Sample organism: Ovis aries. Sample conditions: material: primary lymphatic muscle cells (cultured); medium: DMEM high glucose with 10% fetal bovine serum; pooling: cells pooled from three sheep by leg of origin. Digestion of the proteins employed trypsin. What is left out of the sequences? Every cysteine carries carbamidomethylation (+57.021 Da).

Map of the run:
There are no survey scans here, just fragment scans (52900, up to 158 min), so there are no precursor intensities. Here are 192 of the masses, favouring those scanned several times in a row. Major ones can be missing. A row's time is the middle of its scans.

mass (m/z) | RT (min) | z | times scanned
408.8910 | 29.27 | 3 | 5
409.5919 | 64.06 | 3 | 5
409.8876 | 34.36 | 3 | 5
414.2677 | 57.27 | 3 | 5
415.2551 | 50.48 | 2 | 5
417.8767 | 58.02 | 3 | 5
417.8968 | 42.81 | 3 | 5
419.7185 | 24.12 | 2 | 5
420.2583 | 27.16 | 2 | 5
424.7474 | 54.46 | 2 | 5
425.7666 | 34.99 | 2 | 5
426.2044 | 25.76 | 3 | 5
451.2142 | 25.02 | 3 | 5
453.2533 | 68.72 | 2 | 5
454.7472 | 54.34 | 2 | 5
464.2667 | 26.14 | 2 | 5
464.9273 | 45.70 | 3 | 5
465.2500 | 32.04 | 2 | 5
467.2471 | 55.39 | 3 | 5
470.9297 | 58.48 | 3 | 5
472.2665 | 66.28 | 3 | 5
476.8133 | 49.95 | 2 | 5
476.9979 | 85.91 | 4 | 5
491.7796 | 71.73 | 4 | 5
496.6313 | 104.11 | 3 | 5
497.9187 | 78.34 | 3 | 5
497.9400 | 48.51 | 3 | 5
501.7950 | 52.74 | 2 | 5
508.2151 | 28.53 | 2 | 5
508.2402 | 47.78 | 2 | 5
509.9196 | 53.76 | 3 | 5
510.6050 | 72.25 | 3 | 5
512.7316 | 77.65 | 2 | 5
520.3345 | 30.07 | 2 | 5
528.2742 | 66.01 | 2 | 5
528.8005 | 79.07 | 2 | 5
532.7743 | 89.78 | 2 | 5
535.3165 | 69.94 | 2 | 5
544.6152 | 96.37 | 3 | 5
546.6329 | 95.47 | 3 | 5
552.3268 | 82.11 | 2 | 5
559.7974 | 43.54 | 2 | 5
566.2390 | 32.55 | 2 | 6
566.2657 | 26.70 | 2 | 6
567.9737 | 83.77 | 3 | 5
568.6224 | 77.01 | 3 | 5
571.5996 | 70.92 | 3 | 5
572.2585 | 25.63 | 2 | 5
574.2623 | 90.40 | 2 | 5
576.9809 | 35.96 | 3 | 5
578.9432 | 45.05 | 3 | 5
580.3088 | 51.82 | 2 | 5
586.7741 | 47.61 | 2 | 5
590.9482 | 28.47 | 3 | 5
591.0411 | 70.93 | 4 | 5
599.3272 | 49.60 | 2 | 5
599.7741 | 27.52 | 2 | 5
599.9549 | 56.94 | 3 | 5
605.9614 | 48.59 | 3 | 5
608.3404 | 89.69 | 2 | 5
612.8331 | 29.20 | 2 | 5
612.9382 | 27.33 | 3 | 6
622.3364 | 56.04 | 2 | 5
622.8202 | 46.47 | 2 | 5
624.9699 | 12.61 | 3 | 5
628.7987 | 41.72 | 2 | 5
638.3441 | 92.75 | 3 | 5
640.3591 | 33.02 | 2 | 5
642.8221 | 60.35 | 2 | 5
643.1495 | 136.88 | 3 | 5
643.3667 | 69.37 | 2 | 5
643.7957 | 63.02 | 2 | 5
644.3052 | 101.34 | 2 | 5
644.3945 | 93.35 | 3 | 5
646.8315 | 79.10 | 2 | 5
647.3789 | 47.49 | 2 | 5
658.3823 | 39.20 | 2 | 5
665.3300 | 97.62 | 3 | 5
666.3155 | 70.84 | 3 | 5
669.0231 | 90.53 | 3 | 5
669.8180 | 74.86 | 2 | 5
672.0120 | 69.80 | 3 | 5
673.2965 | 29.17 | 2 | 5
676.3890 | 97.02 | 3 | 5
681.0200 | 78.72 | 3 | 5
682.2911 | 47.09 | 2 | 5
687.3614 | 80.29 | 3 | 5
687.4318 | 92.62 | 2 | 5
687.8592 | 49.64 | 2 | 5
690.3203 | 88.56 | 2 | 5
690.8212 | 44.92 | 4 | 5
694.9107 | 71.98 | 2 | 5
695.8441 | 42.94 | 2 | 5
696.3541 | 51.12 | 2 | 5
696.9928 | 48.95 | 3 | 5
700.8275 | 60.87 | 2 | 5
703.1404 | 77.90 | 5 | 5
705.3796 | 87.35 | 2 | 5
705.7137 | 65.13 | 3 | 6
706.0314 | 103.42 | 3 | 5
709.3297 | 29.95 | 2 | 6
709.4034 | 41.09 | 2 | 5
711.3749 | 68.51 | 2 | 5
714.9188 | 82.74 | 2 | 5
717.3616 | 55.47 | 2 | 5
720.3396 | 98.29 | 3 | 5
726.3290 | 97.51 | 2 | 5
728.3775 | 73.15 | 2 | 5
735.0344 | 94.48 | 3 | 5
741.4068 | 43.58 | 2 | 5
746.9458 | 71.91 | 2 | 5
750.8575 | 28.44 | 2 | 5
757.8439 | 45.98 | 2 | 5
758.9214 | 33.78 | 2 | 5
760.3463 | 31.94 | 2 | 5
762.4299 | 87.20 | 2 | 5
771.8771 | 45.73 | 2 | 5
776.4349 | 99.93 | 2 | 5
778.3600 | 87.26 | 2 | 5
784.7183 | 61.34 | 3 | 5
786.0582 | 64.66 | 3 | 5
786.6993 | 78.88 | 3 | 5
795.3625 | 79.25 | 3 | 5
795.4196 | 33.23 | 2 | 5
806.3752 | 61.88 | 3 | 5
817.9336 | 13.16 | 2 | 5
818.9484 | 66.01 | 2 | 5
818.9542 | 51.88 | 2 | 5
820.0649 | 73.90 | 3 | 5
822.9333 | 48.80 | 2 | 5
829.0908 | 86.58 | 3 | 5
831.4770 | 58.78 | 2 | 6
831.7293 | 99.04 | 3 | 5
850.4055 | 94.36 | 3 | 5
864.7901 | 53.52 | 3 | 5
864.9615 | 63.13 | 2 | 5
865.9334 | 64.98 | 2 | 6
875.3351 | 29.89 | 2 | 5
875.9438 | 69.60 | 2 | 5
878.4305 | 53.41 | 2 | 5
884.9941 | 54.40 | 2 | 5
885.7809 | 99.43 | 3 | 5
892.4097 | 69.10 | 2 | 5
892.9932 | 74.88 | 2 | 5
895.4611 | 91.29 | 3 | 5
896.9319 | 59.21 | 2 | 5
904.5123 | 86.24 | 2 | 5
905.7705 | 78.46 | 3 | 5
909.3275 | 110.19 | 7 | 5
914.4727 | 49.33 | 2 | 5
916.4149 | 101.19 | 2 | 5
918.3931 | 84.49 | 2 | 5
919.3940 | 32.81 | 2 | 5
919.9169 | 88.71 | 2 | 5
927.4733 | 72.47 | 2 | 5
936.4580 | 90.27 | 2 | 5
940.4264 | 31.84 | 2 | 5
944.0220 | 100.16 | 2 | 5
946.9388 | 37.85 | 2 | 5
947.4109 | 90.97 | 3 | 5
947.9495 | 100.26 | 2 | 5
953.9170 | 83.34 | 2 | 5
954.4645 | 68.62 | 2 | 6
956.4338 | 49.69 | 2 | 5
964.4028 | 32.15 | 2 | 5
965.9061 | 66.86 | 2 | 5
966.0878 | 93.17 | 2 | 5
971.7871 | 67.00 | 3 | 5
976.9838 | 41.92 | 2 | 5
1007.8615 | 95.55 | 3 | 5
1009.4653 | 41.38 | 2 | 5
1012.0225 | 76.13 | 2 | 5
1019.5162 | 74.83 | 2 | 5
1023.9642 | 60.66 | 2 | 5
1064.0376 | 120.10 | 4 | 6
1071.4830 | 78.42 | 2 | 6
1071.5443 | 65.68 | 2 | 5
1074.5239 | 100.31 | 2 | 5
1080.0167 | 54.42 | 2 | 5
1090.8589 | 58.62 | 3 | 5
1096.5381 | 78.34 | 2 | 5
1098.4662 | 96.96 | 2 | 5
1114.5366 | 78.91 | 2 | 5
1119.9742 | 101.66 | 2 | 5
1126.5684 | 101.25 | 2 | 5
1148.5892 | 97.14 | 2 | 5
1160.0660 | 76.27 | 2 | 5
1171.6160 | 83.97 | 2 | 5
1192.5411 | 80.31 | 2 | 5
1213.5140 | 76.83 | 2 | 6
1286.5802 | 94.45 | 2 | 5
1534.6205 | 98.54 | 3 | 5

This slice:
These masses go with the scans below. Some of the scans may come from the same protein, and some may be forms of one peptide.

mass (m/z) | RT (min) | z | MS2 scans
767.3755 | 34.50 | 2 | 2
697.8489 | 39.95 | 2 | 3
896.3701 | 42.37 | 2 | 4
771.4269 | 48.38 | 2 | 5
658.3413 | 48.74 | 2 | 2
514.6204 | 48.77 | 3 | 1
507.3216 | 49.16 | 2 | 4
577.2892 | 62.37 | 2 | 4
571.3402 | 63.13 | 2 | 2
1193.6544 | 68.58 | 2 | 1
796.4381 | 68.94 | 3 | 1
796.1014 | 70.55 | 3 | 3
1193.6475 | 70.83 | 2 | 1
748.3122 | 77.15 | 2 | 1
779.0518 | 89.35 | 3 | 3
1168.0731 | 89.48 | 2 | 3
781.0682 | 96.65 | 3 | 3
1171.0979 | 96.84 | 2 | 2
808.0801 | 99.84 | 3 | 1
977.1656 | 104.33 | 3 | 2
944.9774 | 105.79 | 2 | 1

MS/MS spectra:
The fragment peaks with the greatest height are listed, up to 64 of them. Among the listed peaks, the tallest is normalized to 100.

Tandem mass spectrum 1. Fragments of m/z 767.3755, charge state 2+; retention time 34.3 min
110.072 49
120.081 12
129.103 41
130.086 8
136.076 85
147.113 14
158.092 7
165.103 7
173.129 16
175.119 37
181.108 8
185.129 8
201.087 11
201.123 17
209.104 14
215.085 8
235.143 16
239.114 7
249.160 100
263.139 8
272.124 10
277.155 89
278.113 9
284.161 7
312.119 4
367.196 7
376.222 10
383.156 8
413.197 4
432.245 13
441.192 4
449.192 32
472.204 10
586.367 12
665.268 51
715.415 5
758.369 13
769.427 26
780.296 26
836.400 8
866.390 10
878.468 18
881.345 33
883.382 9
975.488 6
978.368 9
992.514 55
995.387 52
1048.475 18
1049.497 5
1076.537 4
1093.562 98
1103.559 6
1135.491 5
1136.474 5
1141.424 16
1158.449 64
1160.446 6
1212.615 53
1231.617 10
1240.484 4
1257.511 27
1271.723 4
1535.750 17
Sequence: MTAHTNYENAIIR (99%)
Protein: von Willebrand factor A domain containing 5A (VWA5A, A0AC11DPM3)
Identified fragments:
m/z 1093.562: y9
m/z 136.076: imm. Y
m/z 992.514: y8
m/z 1212.615: y10-H2O
m/z 110.072: imm. H
m/z 175.119: y1
m/z 878.468: y7
m/z 758.369: precursor-H2O^2+
m/z 586.367: y5
m/z 215.085: b2-H2O
m/z 158.092: y1-NH3
m/z 975.488: y8-NH3
m/z 715.415: y6
m/z 413.197: a4
m/z 1076.537: y9-NH3
m/z 441.192: b4
Probably co-isolated: LYVYNTDTDNCR [z=2] - b2 277.155, b3 376.222, y3 449.192, y5 665.268, y6 780.296, y7 881.345, y8 995.387, y9 1158.449, y10 1257.511

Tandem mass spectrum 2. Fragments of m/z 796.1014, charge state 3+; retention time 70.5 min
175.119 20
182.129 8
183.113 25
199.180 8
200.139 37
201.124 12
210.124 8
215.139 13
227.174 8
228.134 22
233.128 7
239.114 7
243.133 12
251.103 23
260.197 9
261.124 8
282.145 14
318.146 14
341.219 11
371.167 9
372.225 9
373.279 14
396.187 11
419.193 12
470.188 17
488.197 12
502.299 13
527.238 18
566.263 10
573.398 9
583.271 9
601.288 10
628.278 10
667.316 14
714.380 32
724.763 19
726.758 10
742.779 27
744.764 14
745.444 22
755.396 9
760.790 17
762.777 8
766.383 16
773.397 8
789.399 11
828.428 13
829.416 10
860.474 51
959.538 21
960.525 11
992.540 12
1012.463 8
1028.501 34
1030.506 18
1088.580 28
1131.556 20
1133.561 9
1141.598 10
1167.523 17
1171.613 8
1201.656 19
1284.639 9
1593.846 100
Sequence: QVANMTKPTTIIEVN(deam)GDTVIIK (90%)
Protein: Fatty acid binding protein 3 (FABP3, A0AC11BEQ9)
Identified fragments:
m/z 860.474: y8
m/z 200.139: a2
m/z 714.380: b13^2+
m/z 1088.580: y10
m/z 228.134: b2
m/z 745.444: y7
m/z 959.538: y9
m/z 1201.656: y11
m/z 373.279: y3
m/z 282.145: b3-NH3
m/z 396.187: b4-NH3
m/z 628.278: b6-NH3
m/z 260.197: y2
m/z 573.398: y5
m/z 773.397: b7
m/z 210.124: b2-H2O

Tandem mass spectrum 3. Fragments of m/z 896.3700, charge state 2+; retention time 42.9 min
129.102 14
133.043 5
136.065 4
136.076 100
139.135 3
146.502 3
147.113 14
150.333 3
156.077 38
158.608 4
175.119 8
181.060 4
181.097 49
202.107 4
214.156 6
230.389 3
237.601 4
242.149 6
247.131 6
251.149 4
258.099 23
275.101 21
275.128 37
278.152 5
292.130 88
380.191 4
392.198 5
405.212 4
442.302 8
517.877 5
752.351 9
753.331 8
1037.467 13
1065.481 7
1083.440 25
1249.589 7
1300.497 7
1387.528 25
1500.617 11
Sequence: YQLSGCSEDSCLNMK (99%)
Protein: von Willebrand factor A domain containing 5A (VWA5A, A0AC11DPM3)
Identified fragments:
m/z 136.076: imm. Y
m/z 292.130: b2
m/z 1387.528: y12
m/z 1083.440: y9
m/z 275.101: b2-NH3
m/z 129.102: y1-H2O
m/z 147.113: y1
m/z 1500.617: y13
m/z 752.351: y6
m/z 1300.497: y11
m/z 242.149: internal QL
m/z 214.156: internal QL-CO
m/z 133.043: imm. C(cam)
m/z 392.198: y3
m/z 278.152: y2
m/z 405.212: b3

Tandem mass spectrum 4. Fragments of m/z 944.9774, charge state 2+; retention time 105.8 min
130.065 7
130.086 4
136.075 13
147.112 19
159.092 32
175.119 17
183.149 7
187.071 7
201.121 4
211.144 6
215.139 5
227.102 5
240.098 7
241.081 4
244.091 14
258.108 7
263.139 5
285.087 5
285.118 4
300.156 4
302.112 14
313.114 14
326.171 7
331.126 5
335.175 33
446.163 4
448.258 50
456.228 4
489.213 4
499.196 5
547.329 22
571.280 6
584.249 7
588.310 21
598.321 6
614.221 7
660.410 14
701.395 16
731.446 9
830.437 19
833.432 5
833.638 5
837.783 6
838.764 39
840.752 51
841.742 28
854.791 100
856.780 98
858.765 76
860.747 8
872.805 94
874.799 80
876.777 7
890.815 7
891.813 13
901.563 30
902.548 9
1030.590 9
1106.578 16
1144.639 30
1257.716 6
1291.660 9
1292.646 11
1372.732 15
Sequence: ADGSWDLNEGLALVLGMK (99%)
Protein: von Willebrand factor A domain containing 5A (VWA5A, A0AC11DPM3)
Identified fragments:
m/z 448.258: y4
m/z 335.175: y3
m/z 159.092: imm. W
m/z 1144.639: y11
m/z 901.563: y9
m/z 547.329: y5
m/z 147.112: y1
m/z 1372.732: y13
m/z 660.410: y6
m/z 313.114: b4-H2O
m/z 244.091: b3
m/z 1030.590: y10
m/z 731.446: y7
m/z 187.071: b2
m/z 614.221: b6-H2O
m/z 1257.716: y12
m/z 331.126: b4
m/z 499.196: b5-H2O
m/z 446.163: internal DGSW
m/z 300.156: internal EGL
m/z 130.086: y1-NH3

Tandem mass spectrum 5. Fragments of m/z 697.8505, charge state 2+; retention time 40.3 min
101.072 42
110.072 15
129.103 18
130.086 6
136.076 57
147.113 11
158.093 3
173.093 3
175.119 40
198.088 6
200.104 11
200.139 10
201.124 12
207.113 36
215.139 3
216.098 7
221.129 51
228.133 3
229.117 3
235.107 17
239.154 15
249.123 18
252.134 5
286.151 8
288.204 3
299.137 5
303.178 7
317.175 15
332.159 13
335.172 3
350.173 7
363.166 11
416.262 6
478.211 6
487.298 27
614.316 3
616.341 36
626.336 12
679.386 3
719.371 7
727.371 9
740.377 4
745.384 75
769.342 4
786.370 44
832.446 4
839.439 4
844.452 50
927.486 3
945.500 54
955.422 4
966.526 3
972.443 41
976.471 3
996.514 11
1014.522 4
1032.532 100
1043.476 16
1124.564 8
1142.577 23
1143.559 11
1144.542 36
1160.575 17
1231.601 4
Sequence: YAQSTVEEALQR (99%)
Protein: von Willebrand factor A domain containing 5A (VWA5A, A0AC11DPM3)
Identified fragments:
m/z 1032.532: y9
m/z 745.384: y6
m/z 136.076: imm. Y
m/z 945.500: y8
m/z 844.452: y7
m/z 101.072: imm. Q
m/z 175.119: y1
m/z 616.341: y5
m/z 207.113: a2
m/z 487.298: y4
m/z 1142.577: y10-H2O
m/z 235.107: b2
m/z 201.124: internal TV
m/z 363.166: b3
m/z 200.104: internal AQ
m/z 1143.559: y10-NH3
m/z 727.371: y6-H2O
m/z 286.151: y2-NH3
m/z 216.098: internal QS
m/z 303.178: y2
m/z 198.088: internal QS-H2O
m/z 416.262: y3
m/z 1014.522: y9-H2O
m/z 229.117: internal VE
m/z 927.486: y8-H2O
m/z 158.093: y1-NH3
m/z 335.172: a3
Probably co-isolated: TFTAWCNSHLR [z=2] - b2 249.123, y2 288.204, b3 350.173, y5 626.336, y6 786.370, y7 972.443

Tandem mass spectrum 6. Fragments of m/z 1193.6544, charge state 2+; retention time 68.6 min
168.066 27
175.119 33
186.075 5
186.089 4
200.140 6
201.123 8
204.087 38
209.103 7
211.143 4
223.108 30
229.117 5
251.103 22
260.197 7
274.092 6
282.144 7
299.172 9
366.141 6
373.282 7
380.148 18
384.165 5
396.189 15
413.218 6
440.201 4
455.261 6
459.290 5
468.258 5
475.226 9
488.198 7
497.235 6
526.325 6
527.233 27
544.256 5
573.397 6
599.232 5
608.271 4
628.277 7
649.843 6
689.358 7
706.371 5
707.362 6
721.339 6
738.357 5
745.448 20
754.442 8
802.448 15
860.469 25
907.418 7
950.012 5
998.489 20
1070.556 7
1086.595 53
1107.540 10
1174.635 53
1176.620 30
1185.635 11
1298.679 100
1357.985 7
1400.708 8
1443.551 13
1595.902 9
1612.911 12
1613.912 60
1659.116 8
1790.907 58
The same neutral mass as scan 2, in a different charge state, but 2 min earlier. Shared peaks include that scan's y2, y3, y5, y7 and y8.
Sequence: QVANMTKPTTIIEVN(deam)GDTVIIK (90%)
Protein: Fatty acid binding protein 3 (FABP3, A0AC11BEQ9)
Identified fragments:
m/z 1613.912: y15
m/z 527.233: b5-NH3
m/z 860.469: y8
m/z 745.448: y7
m/z 396.189: b4-NH3
m/z 1185.635: b11
m/z 299.172: b3
m/z 1595.902: y15-H2O
m/z 373.282: y3
m/z 628.277: b6-NH3
m/z 282.144: b3-NH3
m/z 260.197: y2
m/z 573.397: y5
m/z 526.325: internal PTTII
m/z 200.140: a2
m/z 413.218: b4
m/z 544.256: b5

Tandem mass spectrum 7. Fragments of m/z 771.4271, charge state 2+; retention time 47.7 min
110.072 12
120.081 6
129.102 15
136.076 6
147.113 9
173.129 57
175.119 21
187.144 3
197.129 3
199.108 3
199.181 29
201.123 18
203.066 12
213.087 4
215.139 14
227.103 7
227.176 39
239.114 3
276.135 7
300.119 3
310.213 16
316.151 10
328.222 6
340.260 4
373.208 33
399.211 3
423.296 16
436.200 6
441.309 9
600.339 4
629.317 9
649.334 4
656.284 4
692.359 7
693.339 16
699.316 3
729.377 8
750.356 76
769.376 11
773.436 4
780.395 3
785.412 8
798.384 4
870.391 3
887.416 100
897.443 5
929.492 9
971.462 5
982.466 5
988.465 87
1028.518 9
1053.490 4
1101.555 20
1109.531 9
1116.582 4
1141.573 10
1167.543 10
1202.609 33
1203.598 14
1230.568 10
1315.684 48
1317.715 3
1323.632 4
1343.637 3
Sequence: LILTLTHGSAVCTR (99%)
Protein: Fatty acid binding protein 3 (FABP3, A0AC11BEQ9)
Identified fragments:
m/z 887.416: y8
m/z 988.465: y9
m/z 750.356: y7
m/z 1315.684: y12
m/z 227.176: b2
m/z 1202.609: y11
m/z 199.181: a2
m/z 175.119: y1
m/z 1101.555: y10
m/z 693.339: y6
m/z 310.213: internal ILT-H2O
m/z 423.296: b4-H2O
m/z 215.139: internal LT
m/z 110.072: imm. H
m/z 441.309: b4
m/z 436.200: y3
m/z 328.222: internal ILT
m/z 340.260: b3
m/z 649.334: y12-H2O^2+
m/z 239.114: internal TH
m/z 187.144: internal LT-CO
m/z 197.129: internal LT-H2O
m/z 870.391: y8-NH3

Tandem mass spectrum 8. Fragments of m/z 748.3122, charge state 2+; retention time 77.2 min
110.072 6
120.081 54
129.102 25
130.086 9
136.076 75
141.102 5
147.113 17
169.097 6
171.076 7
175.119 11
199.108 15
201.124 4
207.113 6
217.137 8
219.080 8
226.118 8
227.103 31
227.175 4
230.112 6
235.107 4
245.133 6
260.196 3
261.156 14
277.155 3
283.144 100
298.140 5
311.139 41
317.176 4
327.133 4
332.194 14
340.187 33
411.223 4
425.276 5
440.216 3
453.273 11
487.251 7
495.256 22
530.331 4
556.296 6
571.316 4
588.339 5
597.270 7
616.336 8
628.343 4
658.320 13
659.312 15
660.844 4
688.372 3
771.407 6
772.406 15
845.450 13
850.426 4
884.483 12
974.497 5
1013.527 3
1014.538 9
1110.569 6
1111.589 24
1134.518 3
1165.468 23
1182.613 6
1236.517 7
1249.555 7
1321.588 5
Sequence: DMDCEWELLER (90%)
Protein: von Willebrand factor A domain containing 5A (VWA5A, A0AC11DPM3)
Identified fragments:
m/z 845.450: y6
m/z 175.119: y1
m/z 219.080: a2
m/z 1249.555: y9
m/z 974.497: y7
m/z 530.331: y4
m/z 1134.518: y8

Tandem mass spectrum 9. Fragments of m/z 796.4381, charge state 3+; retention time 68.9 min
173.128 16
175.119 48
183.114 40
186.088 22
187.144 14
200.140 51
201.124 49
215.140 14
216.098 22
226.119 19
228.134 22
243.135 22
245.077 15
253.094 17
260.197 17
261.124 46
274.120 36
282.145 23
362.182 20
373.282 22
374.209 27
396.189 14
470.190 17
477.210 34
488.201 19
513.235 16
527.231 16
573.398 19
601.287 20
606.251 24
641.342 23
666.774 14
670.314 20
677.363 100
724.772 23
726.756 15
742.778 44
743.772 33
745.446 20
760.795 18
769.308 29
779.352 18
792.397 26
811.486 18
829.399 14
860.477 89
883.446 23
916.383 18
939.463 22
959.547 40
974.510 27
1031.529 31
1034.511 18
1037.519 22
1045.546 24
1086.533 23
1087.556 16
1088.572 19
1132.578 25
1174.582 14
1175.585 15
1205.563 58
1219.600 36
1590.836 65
Sequence: QVANMTKPTTIIEVN(deam)GDTVIIK as its M+1 isotope (65%)
Protein: Fatty acid binding protein 3 (FABP3, A0AC11BEQ9), if the peptide is right
Identified fragments:
m/z 860.477: y8
m/z 200.140: a2
m/z 959.547: y9
m/z 282.145: b3-NH3
m/z 641.342: b12-NH3^2+
m/z 228.134: b2
m/z 373.282: y3
m/z 745.446: y7
m/z 573.398: y5
m/z 260.197: y2
m/z 527.231: b5-NH3
m/z 396.189: b4-NH3
m/z 187.144: y3^2+

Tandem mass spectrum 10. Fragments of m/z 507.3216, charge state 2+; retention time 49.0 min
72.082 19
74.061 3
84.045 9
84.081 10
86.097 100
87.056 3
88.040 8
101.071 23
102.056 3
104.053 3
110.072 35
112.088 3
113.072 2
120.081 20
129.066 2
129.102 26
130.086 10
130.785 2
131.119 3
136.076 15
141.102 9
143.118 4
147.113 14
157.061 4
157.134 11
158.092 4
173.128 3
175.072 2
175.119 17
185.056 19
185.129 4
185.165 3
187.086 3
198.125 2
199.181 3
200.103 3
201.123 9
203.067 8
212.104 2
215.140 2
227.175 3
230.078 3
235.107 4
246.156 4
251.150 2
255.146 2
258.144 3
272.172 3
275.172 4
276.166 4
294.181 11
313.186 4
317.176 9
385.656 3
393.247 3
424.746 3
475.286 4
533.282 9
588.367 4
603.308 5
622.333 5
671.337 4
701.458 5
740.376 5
Sequence: LAQLISLQK (99%)
Protein: von Willebrand factor A domain containing 5A (VWA5A, A0AC11DPM3)
Identified fragments:
m/z 86.097: imm. L/I
m/z 129.102: y1-H2O
m/z 101.071: imm. Q
m/z 147.113: y1
m/z 157.134: a2
m/z 130.086: y1-NH3
m/z 84.081: imm. K-NH3
m/z 84.045: imm. Q-NH3
m/z 701.458: y6
m/z 475.286: y4
m/z 588.367: y5
m/z 185.129: b2
m/z 313.186: b3
m/z 275.172: y2
m/z 258.144: y2-NH3

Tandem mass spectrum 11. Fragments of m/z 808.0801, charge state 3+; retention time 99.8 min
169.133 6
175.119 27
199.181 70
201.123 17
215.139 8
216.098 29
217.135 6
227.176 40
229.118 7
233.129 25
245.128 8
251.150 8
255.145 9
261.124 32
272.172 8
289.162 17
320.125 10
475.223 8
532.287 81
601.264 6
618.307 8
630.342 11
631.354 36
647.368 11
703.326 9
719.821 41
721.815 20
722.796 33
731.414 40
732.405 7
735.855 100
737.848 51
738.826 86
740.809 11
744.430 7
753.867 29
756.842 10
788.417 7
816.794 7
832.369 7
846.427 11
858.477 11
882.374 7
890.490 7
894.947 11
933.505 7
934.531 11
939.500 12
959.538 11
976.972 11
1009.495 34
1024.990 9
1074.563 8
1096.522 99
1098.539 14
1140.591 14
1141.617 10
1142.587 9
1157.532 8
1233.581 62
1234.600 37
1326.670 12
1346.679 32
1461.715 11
Sequence: LIFPYVDLDLHSYDLSIENR (99%)
Protein: Isocitrate dehydrogenase [NADP] cytoplasmic (IDH1, Q6XUZ5)
Identified fragments:
m/z 1096.522: y9
m/z 199.181: a2
m/z 1233.581: y10
m/z 227.176: b2
m/z 731.414: y6
m/z 1009.495: y8
m/z 1346.679: y11
m/z 175.119: y1
m/z 289.162: y2
m/z 1098.539: y18^2+
m/z 846.427: y7
m/z 1461.715: y12
m/z 894.947: y15^2+
m/z 703.326: internal PYVDLD
m/z 1024.990: y17^2+

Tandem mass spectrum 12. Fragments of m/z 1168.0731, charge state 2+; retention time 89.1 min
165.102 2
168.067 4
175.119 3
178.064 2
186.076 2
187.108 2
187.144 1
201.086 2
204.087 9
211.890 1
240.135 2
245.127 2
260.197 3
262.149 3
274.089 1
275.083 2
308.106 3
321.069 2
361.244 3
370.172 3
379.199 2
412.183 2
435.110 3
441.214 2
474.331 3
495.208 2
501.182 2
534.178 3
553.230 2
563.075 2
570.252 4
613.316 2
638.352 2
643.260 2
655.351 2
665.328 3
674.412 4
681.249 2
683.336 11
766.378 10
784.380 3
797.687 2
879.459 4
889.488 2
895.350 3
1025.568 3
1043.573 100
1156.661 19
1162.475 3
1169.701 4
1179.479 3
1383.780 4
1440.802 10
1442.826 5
Sequence: DVFCCNVGNLLPGSQAELTLK (90%)
Protein: von Willebrand factor A domain containing 5A (VWA5A, A0AC11DPM3)
Identified fragments:
m/z 1043.573: y10
m/z 1156.661: y11
m/z 1440.802: y14
m/z 570.252: internal PGSQAE
m/z 1383.780: y13
m/z 674.412: y6
m/z 1162.475: b10-NH3
m/z 370.172: internal PGSQ
m/z 308.106: internal FC
m/z 895.350: b7
m/z 1025.568: y10-H2O
m/z 534.178: internal CCNV
m/z 260.197: y2
m/z 1179.479: b10
m/z 474.331: y4
m/z 361.244: y3
m/z 435.110: internal CCN
m/z 187.108: a2
m/z 889.488: y8
m/z 321.069: internal CC
m/z 201.086: internal AE
m/z 275.083: internal CN

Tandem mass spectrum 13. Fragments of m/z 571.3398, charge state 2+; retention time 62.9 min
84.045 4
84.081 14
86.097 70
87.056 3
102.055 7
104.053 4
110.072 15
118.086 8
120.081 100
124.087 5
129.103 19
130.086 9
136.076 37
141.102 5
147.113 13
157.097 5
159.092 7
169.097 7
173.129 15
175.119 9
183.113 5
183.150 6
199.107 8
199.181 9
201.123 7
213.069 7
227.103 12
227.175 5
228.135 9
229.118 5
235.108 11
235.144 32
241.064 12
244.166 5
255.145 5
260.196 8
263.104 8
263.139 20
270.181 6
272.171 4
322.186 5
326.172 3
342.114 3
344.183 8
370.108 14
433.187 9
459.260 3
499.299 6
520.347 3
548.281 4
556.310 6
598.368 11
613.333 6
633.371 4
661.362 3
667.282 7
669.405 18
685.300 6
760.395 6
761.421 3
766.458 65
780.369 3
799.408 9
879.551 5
Sequence: YVLPAVLNPR (99%)
Protein: von Willebrand factor A domain containing 5A (VWA5A, A0AC11DPM3)
Identified fragments:
m/z 86.097: imm. L/I
m/z 766.458: y7
m/z 136.076: imm. Y
m/z 235.144: a2
m/z 263.139: b2
m/z 669.405: y6
m/z 598.368: y5
m/z 175.119: y1
m/z 499.299: y4
m/z 255.145: y2-NH3
m/z 272.171: y2
m/z 87.056: imm. N

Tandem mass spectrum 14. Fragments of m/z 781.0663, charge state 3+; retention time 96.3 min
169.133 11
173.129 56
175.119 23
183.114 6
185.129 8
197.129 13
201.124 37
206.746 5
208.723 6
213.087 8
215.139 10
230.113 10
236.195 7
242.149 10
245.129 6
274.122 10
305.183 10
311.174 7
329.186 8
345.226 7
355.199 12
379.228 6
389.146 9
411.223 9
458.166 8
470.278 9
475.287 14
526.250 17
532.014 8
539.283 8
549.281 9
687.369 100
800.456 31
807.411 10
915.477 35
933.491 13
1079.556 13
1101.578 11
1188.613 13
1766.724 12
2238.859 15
Sequence: SLQPVVDDVSLSWDLPDGLSAK (90%)
Protein: von Willebrand factor A domain containing 5A (VWA5A, A0AC11DPM3)
Identified fragments:
m/z 687.369: y7
m/z 173.129: a2
m/z 201.124: b2
m/z 915.477: y9
m/z 800.456: y8
m/z 526.250: internal PVVDD
m/z 475.287: y5
m/z 197.129: internal PV
m/z 1188.613: y11
m/z 1101.578: y10
m/z 169.133: internal PV-CO
m/z 305.183: y3
m/z 242.149: internal LQ
m/z 274.122: internal SW
m/z 411.223: internal PVVD
m/z 389.146: internal SWD
m/z 213.087: internal PD
m/z 329.186: b3
m/z 311.174: b3-H2O
m/z 183.114: b2-H2O

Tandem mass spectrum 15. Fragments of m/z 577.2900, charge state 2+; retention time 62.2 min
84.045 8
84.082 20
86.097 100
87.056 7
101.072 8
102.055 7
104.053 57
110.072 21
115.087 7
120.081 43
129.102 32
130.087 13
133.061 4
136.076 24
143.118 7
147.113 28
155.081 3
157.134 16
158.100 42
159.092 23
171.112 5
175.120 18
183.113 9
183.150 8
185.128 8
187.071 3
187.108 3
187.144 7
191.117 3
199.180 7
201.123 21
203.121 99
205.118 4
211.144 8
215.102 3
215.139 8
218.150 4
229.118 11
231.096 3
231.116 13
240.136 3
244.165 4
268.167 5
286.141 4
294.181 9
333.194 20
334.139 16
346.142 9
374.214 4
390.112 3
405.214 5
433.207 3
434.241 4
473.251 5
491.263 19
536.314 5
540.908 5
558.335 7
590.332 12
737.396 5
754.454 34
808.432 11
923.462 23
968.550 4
Sequence: MVDAFVGTWK (99%)
Protein: Fatty acid binding protein 3 (FABP3, A0AC11BEQ9)
Identified fragments:
m/z 203.121: a2
m/z 104.053: imm. M
m/z 120.081: imm. F
m/z 129.102: y1-H2O
m/z 147.113: y1
m/z 923.462: y8
m/z 159.092: imm. W
m/z 84.082: imm. K-NH3
m/z 333.194: y2
m/z 491.263: y4
m/z 334.139: internal DAF
m/z 130.087: y1-NH3
m/z 231.116: b2
m/z 590.332: y5
m/z 808.432: y7
m/z 346.142: b3
m/z 473.251: y4-H2O
m/z 737.396: y6
m/z 405.214: internal FVGT
m/z 434.241: y3
m/z 286.141: internal VDA
m/z 215.102: internal VD
m/z 187.071: internal DA
m/z 187.108: internal VD-CO
m/z 433.207: internal VDAF

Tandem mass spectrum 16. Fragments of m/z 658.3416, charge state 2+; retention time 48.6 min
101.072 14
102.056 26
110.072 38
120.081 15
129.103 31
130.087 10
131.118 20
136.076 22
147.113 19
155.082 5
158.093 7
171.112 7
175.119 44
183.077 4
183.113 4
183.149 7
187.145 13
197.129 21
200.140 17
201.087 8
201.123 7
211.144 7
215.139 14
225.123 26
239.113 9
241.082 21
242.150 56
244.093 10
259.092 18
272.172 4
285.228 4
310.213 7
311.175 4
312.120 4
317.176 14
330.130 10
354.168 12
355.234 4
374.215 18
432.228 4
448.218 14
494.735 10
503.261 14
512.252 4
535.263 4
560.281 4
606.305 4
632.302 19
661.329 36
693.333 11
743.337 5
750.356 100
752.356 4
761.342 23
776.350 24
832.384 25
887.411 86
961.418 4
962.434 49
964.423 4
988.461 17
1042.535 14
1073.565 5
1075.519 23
Relative to scan 7, this peptide measures about 226.17 Da lighter. The peaks in common include scan 7's y1, y6, y7, y8 and y9. Moved by the same mass: scan 7's b4 to 215.139 (b2 here).
Sequence: LTLTHGSAVCTR (99%)
Protein: Fatty acid binding protein 3 (FABP3, A0AC11BEQ9)
Identified fragments:
m/z 750.356: y7
m/z 887.411: y8
m/z 175.119: y1
m/z 110.072: imm. H
m/z 197.129: b2-H2O
m/z 988.461: y9
m/z 215.139: b2
m/z 187.145: a2
m/z 693.333: y6
m/z 494.735: y9^2+
m/z 310.213: b3-H2O
m/z 158.093: y1-NH3
m/z 606.305: y5
m/z 535.263: y4

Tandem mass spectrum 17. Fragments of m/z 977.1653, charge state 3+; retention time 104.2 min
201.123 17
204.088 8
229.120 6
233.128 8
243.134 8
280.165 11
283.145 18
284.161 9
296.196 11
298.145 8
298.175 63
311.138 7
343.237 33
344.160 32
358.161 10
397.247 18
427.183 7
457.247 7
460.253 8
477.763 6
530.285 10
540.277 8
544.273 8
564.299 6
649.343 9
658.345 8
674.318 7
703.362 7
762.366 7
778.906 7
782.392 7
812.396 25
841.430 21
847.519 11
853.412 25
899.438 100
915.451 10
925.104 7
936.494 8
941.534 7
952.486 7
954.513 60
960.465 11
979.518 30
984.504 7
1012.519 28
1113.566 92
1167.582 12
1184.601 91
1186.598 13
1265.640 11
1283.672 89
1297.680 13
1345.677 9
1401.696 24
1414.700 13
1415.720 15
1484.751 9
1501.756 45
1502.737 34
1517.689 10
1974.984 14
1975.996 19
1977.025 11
Sequence: TPVVSLEDLPYTISMVATISSQHGIDR (90%)
Protein: von Willebrand factor A domain containing 5A (VWA5A, A0AC11DPM3)
Identified fragments:
m/z 899.438: y8
m/z 1113.566: y10
m/z 1184.601: y11
m/z 1283.672: y12
m/z 298.175: b3
m/z 954.513: b9
m/z 1501.756: y14
m/z 1012.519: y9
m/z 812.396: y7
m/z 841.430: b8
m/z 1975.996: y18
m/z 397.247: b4
m/z 201.123: internal SL
m/z 1414.700: y13
m/z 1297.680: b12-H2O
m/z 1167.582: y11-NH3
m/z 1265.640: y12-H2O
m/z 280.165: b3-H2O
m/z 296.196: internal PVV
m/z 358.161: internal LED
m/z 936.494: b9-H2O
m/z 243.134: internal LE
m/z 460.253: y4
m/z 229.120: internal DL

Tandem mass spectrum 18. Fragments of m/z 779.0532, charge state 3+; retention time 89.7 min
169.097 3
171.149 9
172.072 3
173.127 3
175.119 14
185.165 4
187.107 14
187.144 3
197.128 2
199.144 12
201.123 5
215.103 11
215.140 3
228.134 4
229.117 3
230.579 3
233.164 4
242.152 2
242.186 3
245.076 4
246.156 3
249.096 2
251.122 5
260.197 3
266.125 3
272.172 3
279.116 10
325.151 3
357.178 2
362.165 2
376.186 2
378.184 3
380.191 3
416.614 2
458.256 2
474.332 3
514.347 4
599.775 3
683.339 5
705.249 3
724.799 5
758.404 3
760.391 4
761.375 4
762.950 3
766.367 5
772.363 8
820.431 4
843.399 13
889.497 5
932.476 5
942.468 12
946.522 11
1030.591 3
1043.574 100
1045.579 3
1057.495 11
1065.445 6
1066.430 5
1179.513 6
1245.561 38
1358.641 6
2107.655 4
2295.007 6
Same neutral mass as scan 12, in a different charge state. Shared peaks include that scan's y2, y4, y8 and y10.
Sequence: DVFCCNVGNLLPGSQAELTLK (90%)
Protein: von Willebrand factor A domain containing 5A (VWA5A, A0AC11DPM3)
Identified fragments:
m/z 1043.574: y10
m/z 187.107: a2
m/z 215.103: b2
m/z 946.522: y9
m/z 889.497: y8
m/z 474.332: y4
m/z 260.197: y2
m/z 242.186: y2-H2O

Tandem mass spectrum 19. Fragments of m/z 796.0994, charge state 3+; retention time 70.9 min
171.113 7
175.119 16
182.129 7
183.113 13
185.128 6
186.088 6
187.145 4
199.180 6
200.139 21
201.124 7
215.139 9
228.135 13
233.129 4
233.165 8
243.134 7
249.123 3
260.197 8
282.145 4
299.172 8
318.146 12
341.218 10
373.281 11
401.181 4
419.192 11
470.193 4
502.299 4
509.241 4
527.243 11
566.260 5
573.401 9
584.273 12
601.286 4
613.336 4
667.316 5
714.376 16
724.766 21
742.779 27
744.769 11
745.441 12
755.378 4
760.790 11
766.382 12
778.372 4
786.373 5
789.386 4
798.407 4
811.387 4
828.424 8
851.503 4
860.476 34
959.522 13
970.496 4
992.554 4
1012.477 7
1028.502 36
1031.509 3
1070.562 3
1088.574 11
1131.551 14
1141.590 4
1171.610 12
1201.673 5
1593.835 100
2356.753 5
The same precursor as scan 2 and at about the same time. The peaks in common include scan 2's b13^2+, y2, y3, y5, y7, y8, y10 and y11.
Sequence: QVANMTKPTTIIEVN(deam)GDTVIIK (90%)
Protein: Fatty acid binding protein 3 (FABP3, A0AC11BEQ9)
Identified fragments:
m/z 860.476: y8
m/z 200.139: a2
m/z 714.376: b13^2+
m/z 228.135: b2
m/z 745.441: y7
m/z 1088.574: y10
m/z 373.281: y3
m/z 573.401: y5
m/z 299.172: b3
m/z 260.197: y2
m/z 1201.673: y11
m/z 282.145: b3-NH3
m/z 755.378: b7-H2O
m/z 187.145: y3^2+
m/z 1070.562: y10-H2O

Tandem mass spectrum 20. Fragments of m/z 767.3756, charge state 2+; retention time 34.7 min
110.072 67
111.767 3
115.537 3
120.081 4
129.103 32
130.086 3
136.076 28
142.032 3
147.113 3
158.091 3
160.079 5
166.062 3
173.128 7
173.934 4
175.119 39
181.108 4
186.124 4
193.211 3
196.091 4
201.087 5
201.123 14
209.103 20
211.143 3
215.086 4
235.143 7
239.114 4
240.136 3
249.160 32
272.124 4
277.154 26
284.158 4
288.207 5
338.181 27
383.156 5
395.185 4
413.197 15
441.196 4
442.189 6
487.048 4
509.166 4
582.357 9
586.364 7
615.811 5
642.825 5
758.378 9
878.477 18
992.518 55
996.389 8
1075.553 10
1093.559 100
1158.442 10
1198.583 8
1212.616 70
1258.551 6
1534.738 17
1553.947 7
The same precursor as scan 1 and at about the same time. The peaks in common include that scan's b4, y1, y5, y7, y8 and y9.
Sequence: MTAHTNYENAIIR (99%)
Protein: von Willebrand factor A domain containing 5A (VWA5A, A0AC11DPM3)
Identified fragments:
m/z 1093.559: y9
m/z 1212.616: y10-H2O
m/z 110.072: imm. H
m/z 992.518: y8
m/z 175.119: y1
m/z 136.076: imm. Y
m/z 209.103: internal AH
m/z 878.477: y7
m/z 413.197: a4
m/z 1075.553: y9-H2O
m/z 758.378: precursor-H2O^2+
m/z 586.364: y5
m/z 642.825: y11-NH3^2+
m/z 288.207: y2
m/z 615.811: y10^2+
m/z 181.108: internal AH-CO
m/z 441.196: b4
m/z 215.086: b2-H2O
m/z 239.114: internal HT
m/z 158.091: y1-NH3

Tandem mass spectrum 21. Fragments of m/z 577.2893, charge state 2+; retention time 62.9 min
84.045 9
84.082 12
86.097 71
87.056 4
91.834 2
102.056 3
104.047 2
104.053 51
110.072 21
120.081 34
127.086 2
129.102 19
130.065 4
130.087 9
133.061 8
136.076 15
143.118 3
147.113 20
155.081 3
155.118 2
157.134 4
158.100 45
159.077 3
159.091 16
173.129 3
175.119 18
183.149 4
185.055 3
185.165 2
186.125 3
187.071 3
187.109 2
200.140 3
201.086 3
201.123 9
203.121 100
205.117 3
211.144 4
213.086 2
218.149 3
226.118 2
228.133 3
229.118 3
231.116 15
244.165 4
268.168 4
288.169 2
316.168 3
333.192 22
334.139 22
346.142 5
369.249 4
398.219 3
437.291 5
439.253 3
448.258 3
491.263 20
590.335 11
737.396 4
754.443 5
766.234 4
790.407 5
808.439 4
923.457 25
Same precursor as scan 15. The peaks in common include scan 15's b3, y1, y2, y4, y5, y6, y7 and y8.
Sequence: MVDAFVGTWK (99%)
Protein: Fatty acid binding protein 3 (FABP3, A0AC11BEQ9)
Identified fragments:
m/z 203.121: a2
m/z 104.053: imm. M
m/z 120.081: imm. F
m/z 923.457: y8
m/z 333.192: y2
m/z 334.139: internal DAF
m/z 491.263: y4
m/z 147.113: y1
m/z 129.102: y1-H2O
m/z 159.091: imm. W
m/z 231.116: b2
m/z 84.082: imm. K-NH3
m/z 590.335: y5
m/z 130.087: y1-NH3
m/z 346.142: b3
m/z 737.396: y6
m/z 808.439: y7
m/z 187.071: internal DA
m/z 316.168: y2-NH3
m/z 159.077: internal GT

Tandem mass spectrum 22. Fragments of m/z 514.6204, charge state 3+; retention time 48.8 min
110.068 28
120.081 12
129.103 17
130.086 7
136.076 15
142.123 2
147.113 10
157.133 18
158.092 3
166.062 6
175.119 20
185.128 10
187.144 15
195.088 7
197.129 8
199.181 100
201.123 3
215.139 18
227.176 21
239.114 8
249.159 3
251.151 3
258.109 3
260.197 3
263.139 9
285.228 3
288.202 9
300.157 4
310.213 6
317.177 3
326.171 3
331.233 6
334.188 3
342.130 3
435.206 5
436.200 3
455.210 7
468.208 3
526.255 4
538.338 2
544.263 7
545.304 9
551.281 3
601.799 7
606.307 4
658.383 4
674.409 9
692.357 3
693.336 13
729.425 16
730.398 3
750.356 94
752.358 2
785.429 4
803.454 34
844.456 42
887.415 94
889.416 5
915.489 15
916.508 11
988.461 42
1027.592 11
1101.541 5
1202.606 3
The same neutral mass as scan 7, at another charge. Shared peaks include scan 7's y1, y3, y6, y7, y8, y9, y10 and y11.
Sequence: LILTLTHGSAVCTR (99%)
Protein: Fatty acid binding protein 3 (FABP3, A0AC11BEQ9)
Identified fragments:
m/z 199.181: a2
m/z 750.356: y7
m/z 887.415: y8
m/z 988.461: y9
m/z 110.068: imm. H
m/z 227.176: b2
m/z 175.119: y1
m/z 215.139: internal LT
m/z 187.144: internal LT-CO
m/z 693.336: y6
m/z 197.129: internal LT-H2O
m/z 239.114: internal TH
m/z 601.799: y11^2+
m/z 195.088: internal HG
m/z 1101.541: y10
m/z 435.206: y8-H2O^2+
m/z 606.307: y5
m/z 1202.606: y11
m/z 436.200: y3
m/z 551.281: y10^2+
m/z 158.092: y1-NH3

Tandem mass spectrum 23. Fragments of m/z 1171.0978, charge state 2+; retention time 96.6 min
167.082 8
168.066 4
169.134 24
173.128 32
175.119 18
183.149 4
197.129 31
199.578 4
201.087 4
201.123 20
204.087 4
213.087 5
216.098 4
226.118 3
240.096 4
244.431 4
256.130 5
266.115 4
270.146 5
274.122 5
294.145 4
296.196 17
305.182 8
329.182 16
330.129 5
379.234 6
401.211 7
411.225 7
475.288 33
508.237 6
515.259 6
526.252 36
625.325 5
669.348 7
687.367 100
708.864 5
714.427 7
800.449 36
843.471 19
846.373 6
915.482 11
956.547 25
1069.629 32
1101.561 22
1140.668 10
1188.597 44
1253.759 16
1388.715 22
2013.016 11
The same neutral mass as scan 14, at another charge and at about the same time. Shared peaks include that scan's b3, y3, y5, y7, y8, y9, y10 and y11.
Sequence: SLQPVVDDVSLSWDLPDGLSAK (90%)
Protein: von Willebrand factor A domain containing 5A (VWA5A, A0AC11DPM3)
Identified fragments:
m/z 687.367: y7
m/z 1188.597: y11
m/z 526.252: internal PVVDD
m/z 800.449: y8
m/z 475.288: y5
m/z 173.128: a2
m/z 197.129: internal PV
m/z 169.134: internal PV-CO
m/z 1101.561: y10
m/z 1388.715: y13
m/z 201.123: b2
m/z 296.196: internal PVV
m/z 329.182: b3
m/z 915.482: y9
m/z 2013.016: y19
m/z 305.182: y3
m/z 411.225: internal PVVD
m/z 213.087: internal PD
m/z 330.129: internal VDD
m/z 226.118: internal QP

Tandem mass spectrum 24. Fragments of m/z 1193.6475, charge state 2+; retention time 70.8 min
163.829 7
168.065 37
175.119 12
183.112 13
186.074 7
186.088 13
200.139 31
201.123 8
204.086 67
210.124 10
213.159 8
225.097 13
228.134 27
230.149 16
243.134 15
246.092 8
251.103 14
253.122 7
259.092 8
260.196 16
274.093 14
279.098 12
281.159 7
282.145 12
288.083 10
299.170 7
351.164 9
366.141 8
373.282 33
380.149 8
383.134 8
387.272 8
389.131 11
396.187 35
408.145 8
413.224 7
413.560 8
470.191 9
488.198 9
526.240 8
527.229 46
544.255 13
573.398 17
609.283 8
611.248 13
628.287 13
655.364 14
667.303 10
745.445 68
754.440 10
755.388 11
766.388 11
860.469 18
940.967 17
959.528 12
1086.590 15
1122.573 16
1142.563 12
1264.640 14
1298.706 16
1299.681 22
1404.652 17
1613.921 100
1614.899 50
The same neutral mass as scan 2, in a different charge state and at about the same time. Recurring here: scan 2's b2, y2, y3, y5, y7, y8 and y9.
Sequence: QVANMTKPTTIIEVN(deam)GDTVIIK (99%)
Protein: Fatty acid binding protein 3 (FABP3, A0AC11BEQ9)
Identified fragments:
m/z 1613.921: y15
m/z 745.445: y7
m/z 527.229: b5-NH3
m/z 396.187: b4-NH3
m/z 373.282: y3
m/z 200.139: a2
m/z 228.134: b2
m/z 860.469: y8
m/z 573.398: y5
m/z 230.149: internal TK
m/z 260.196: y2
m/z 1298.706: b12
m/z 243.134: internal IE
m/z 655.364: internal PTTIIE
m/z 628.287: b6-NH3
m/z 186.088: internal AN
m/z 183.112: internal TV-H2O
m/z 544.255: b5
m/z 282.145: b3-NH3
m/z 959.528: y9
m/z 389.131: internal N(deam)GDT
m/z 755.388: b7-H2O
m/z 210.124: b2-H2O
m/z 288.083: internal N(deam)GD
m/z 526.240: b5-H2O
m/z 246.092: internal NM
m/z 201.123: internal TV
m/z 213.159: internal VI
m/z 299.170: b3
m/z 281.159: b3-H2O

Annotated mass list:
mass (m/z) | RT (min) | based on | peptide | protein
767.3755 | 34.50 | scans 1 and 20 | MTAHTNYENAIIR | VWA5A
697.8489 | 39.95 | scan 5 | YAQSTVEEALQR | VWA5A
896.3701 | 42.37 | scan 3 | YQLSGCSEDSCLNMK | VWA5A
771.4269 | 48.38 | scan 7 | LILTLTHGSAVCTR | FABP3
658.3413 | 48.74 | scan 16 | LTLTHGSAVCTR | FABP3
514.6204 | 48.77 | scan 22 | LILTLTHGSAVCTR | FABP3
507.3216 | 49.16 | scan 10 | LAQLISLQK | VWA5A
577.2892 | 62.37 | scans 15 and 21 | MVDAFVGTWK | FABP3
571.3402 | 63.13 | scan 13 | YVLPAVLNPR | VWA5A
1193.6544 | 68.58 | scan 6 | QVANMTKPTTIIEVN(deam)GDTVIIK | FABP3
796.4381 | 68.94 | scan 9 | QVANMTKPTTIIEVN(deam)GDTVIIK as its M+1 isotope (uncertain) | FABP3, if the peptide is right
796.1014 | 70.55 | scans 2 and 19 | QVANMTKPTTIIEVN(deam)GDTVIIK | FABP3
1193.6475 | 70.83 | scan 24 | QVANMTKPTTIIEVN(deam)GDTVIIK | FABP3
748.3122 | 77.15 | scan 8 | DMDCEWELLER | VWA5A
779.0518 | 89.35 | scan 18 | DVFCCNVGNLLPGSQAELTLK | VWA5A
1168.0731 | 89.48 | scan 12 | DVFCCNVGNLLPGSQAELTLK | VWA5A
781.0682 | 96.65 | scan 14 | SLQPVVDDVSLSWDLPDGLSAK | VWA5A
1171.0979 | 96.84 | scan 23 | SLQPVVDDVSLSWDLPDGLSAK | VWA5A
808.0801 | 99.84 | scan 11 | LIFPYVDLDLHSYDLSIENR | IDH1
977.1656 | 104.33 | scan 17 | TPVVSLEDLPYTISMVATISSQHGIDR | VWA5A
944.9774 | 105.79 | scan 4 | ADGSWDLNEGLALVLGMK | VWA5A

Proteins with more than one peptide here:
- Scans 1, 3, 4, 5, 8, 10, 12, 13, 14, 17, 18, 20 and 23: 10 peptides of von Willebrand factor A domain containing 5A (VWA5A, A0AC11DPM3). These scans cover residues 81-93, 108-128, 143-194, 345-356, 461-482, 678-704 and 737-747 of its 783 residues.
- Scans 2, 6, 7, 15, 16, 19, 21, 22 and 24: 4 peptides of Fatty acid binding protein 3 (FABP3, A0AC11BEQ9). These scans cover residues 23-32, 54-75 and 136-149 of its 155 residues. Scan 9 may belong here too.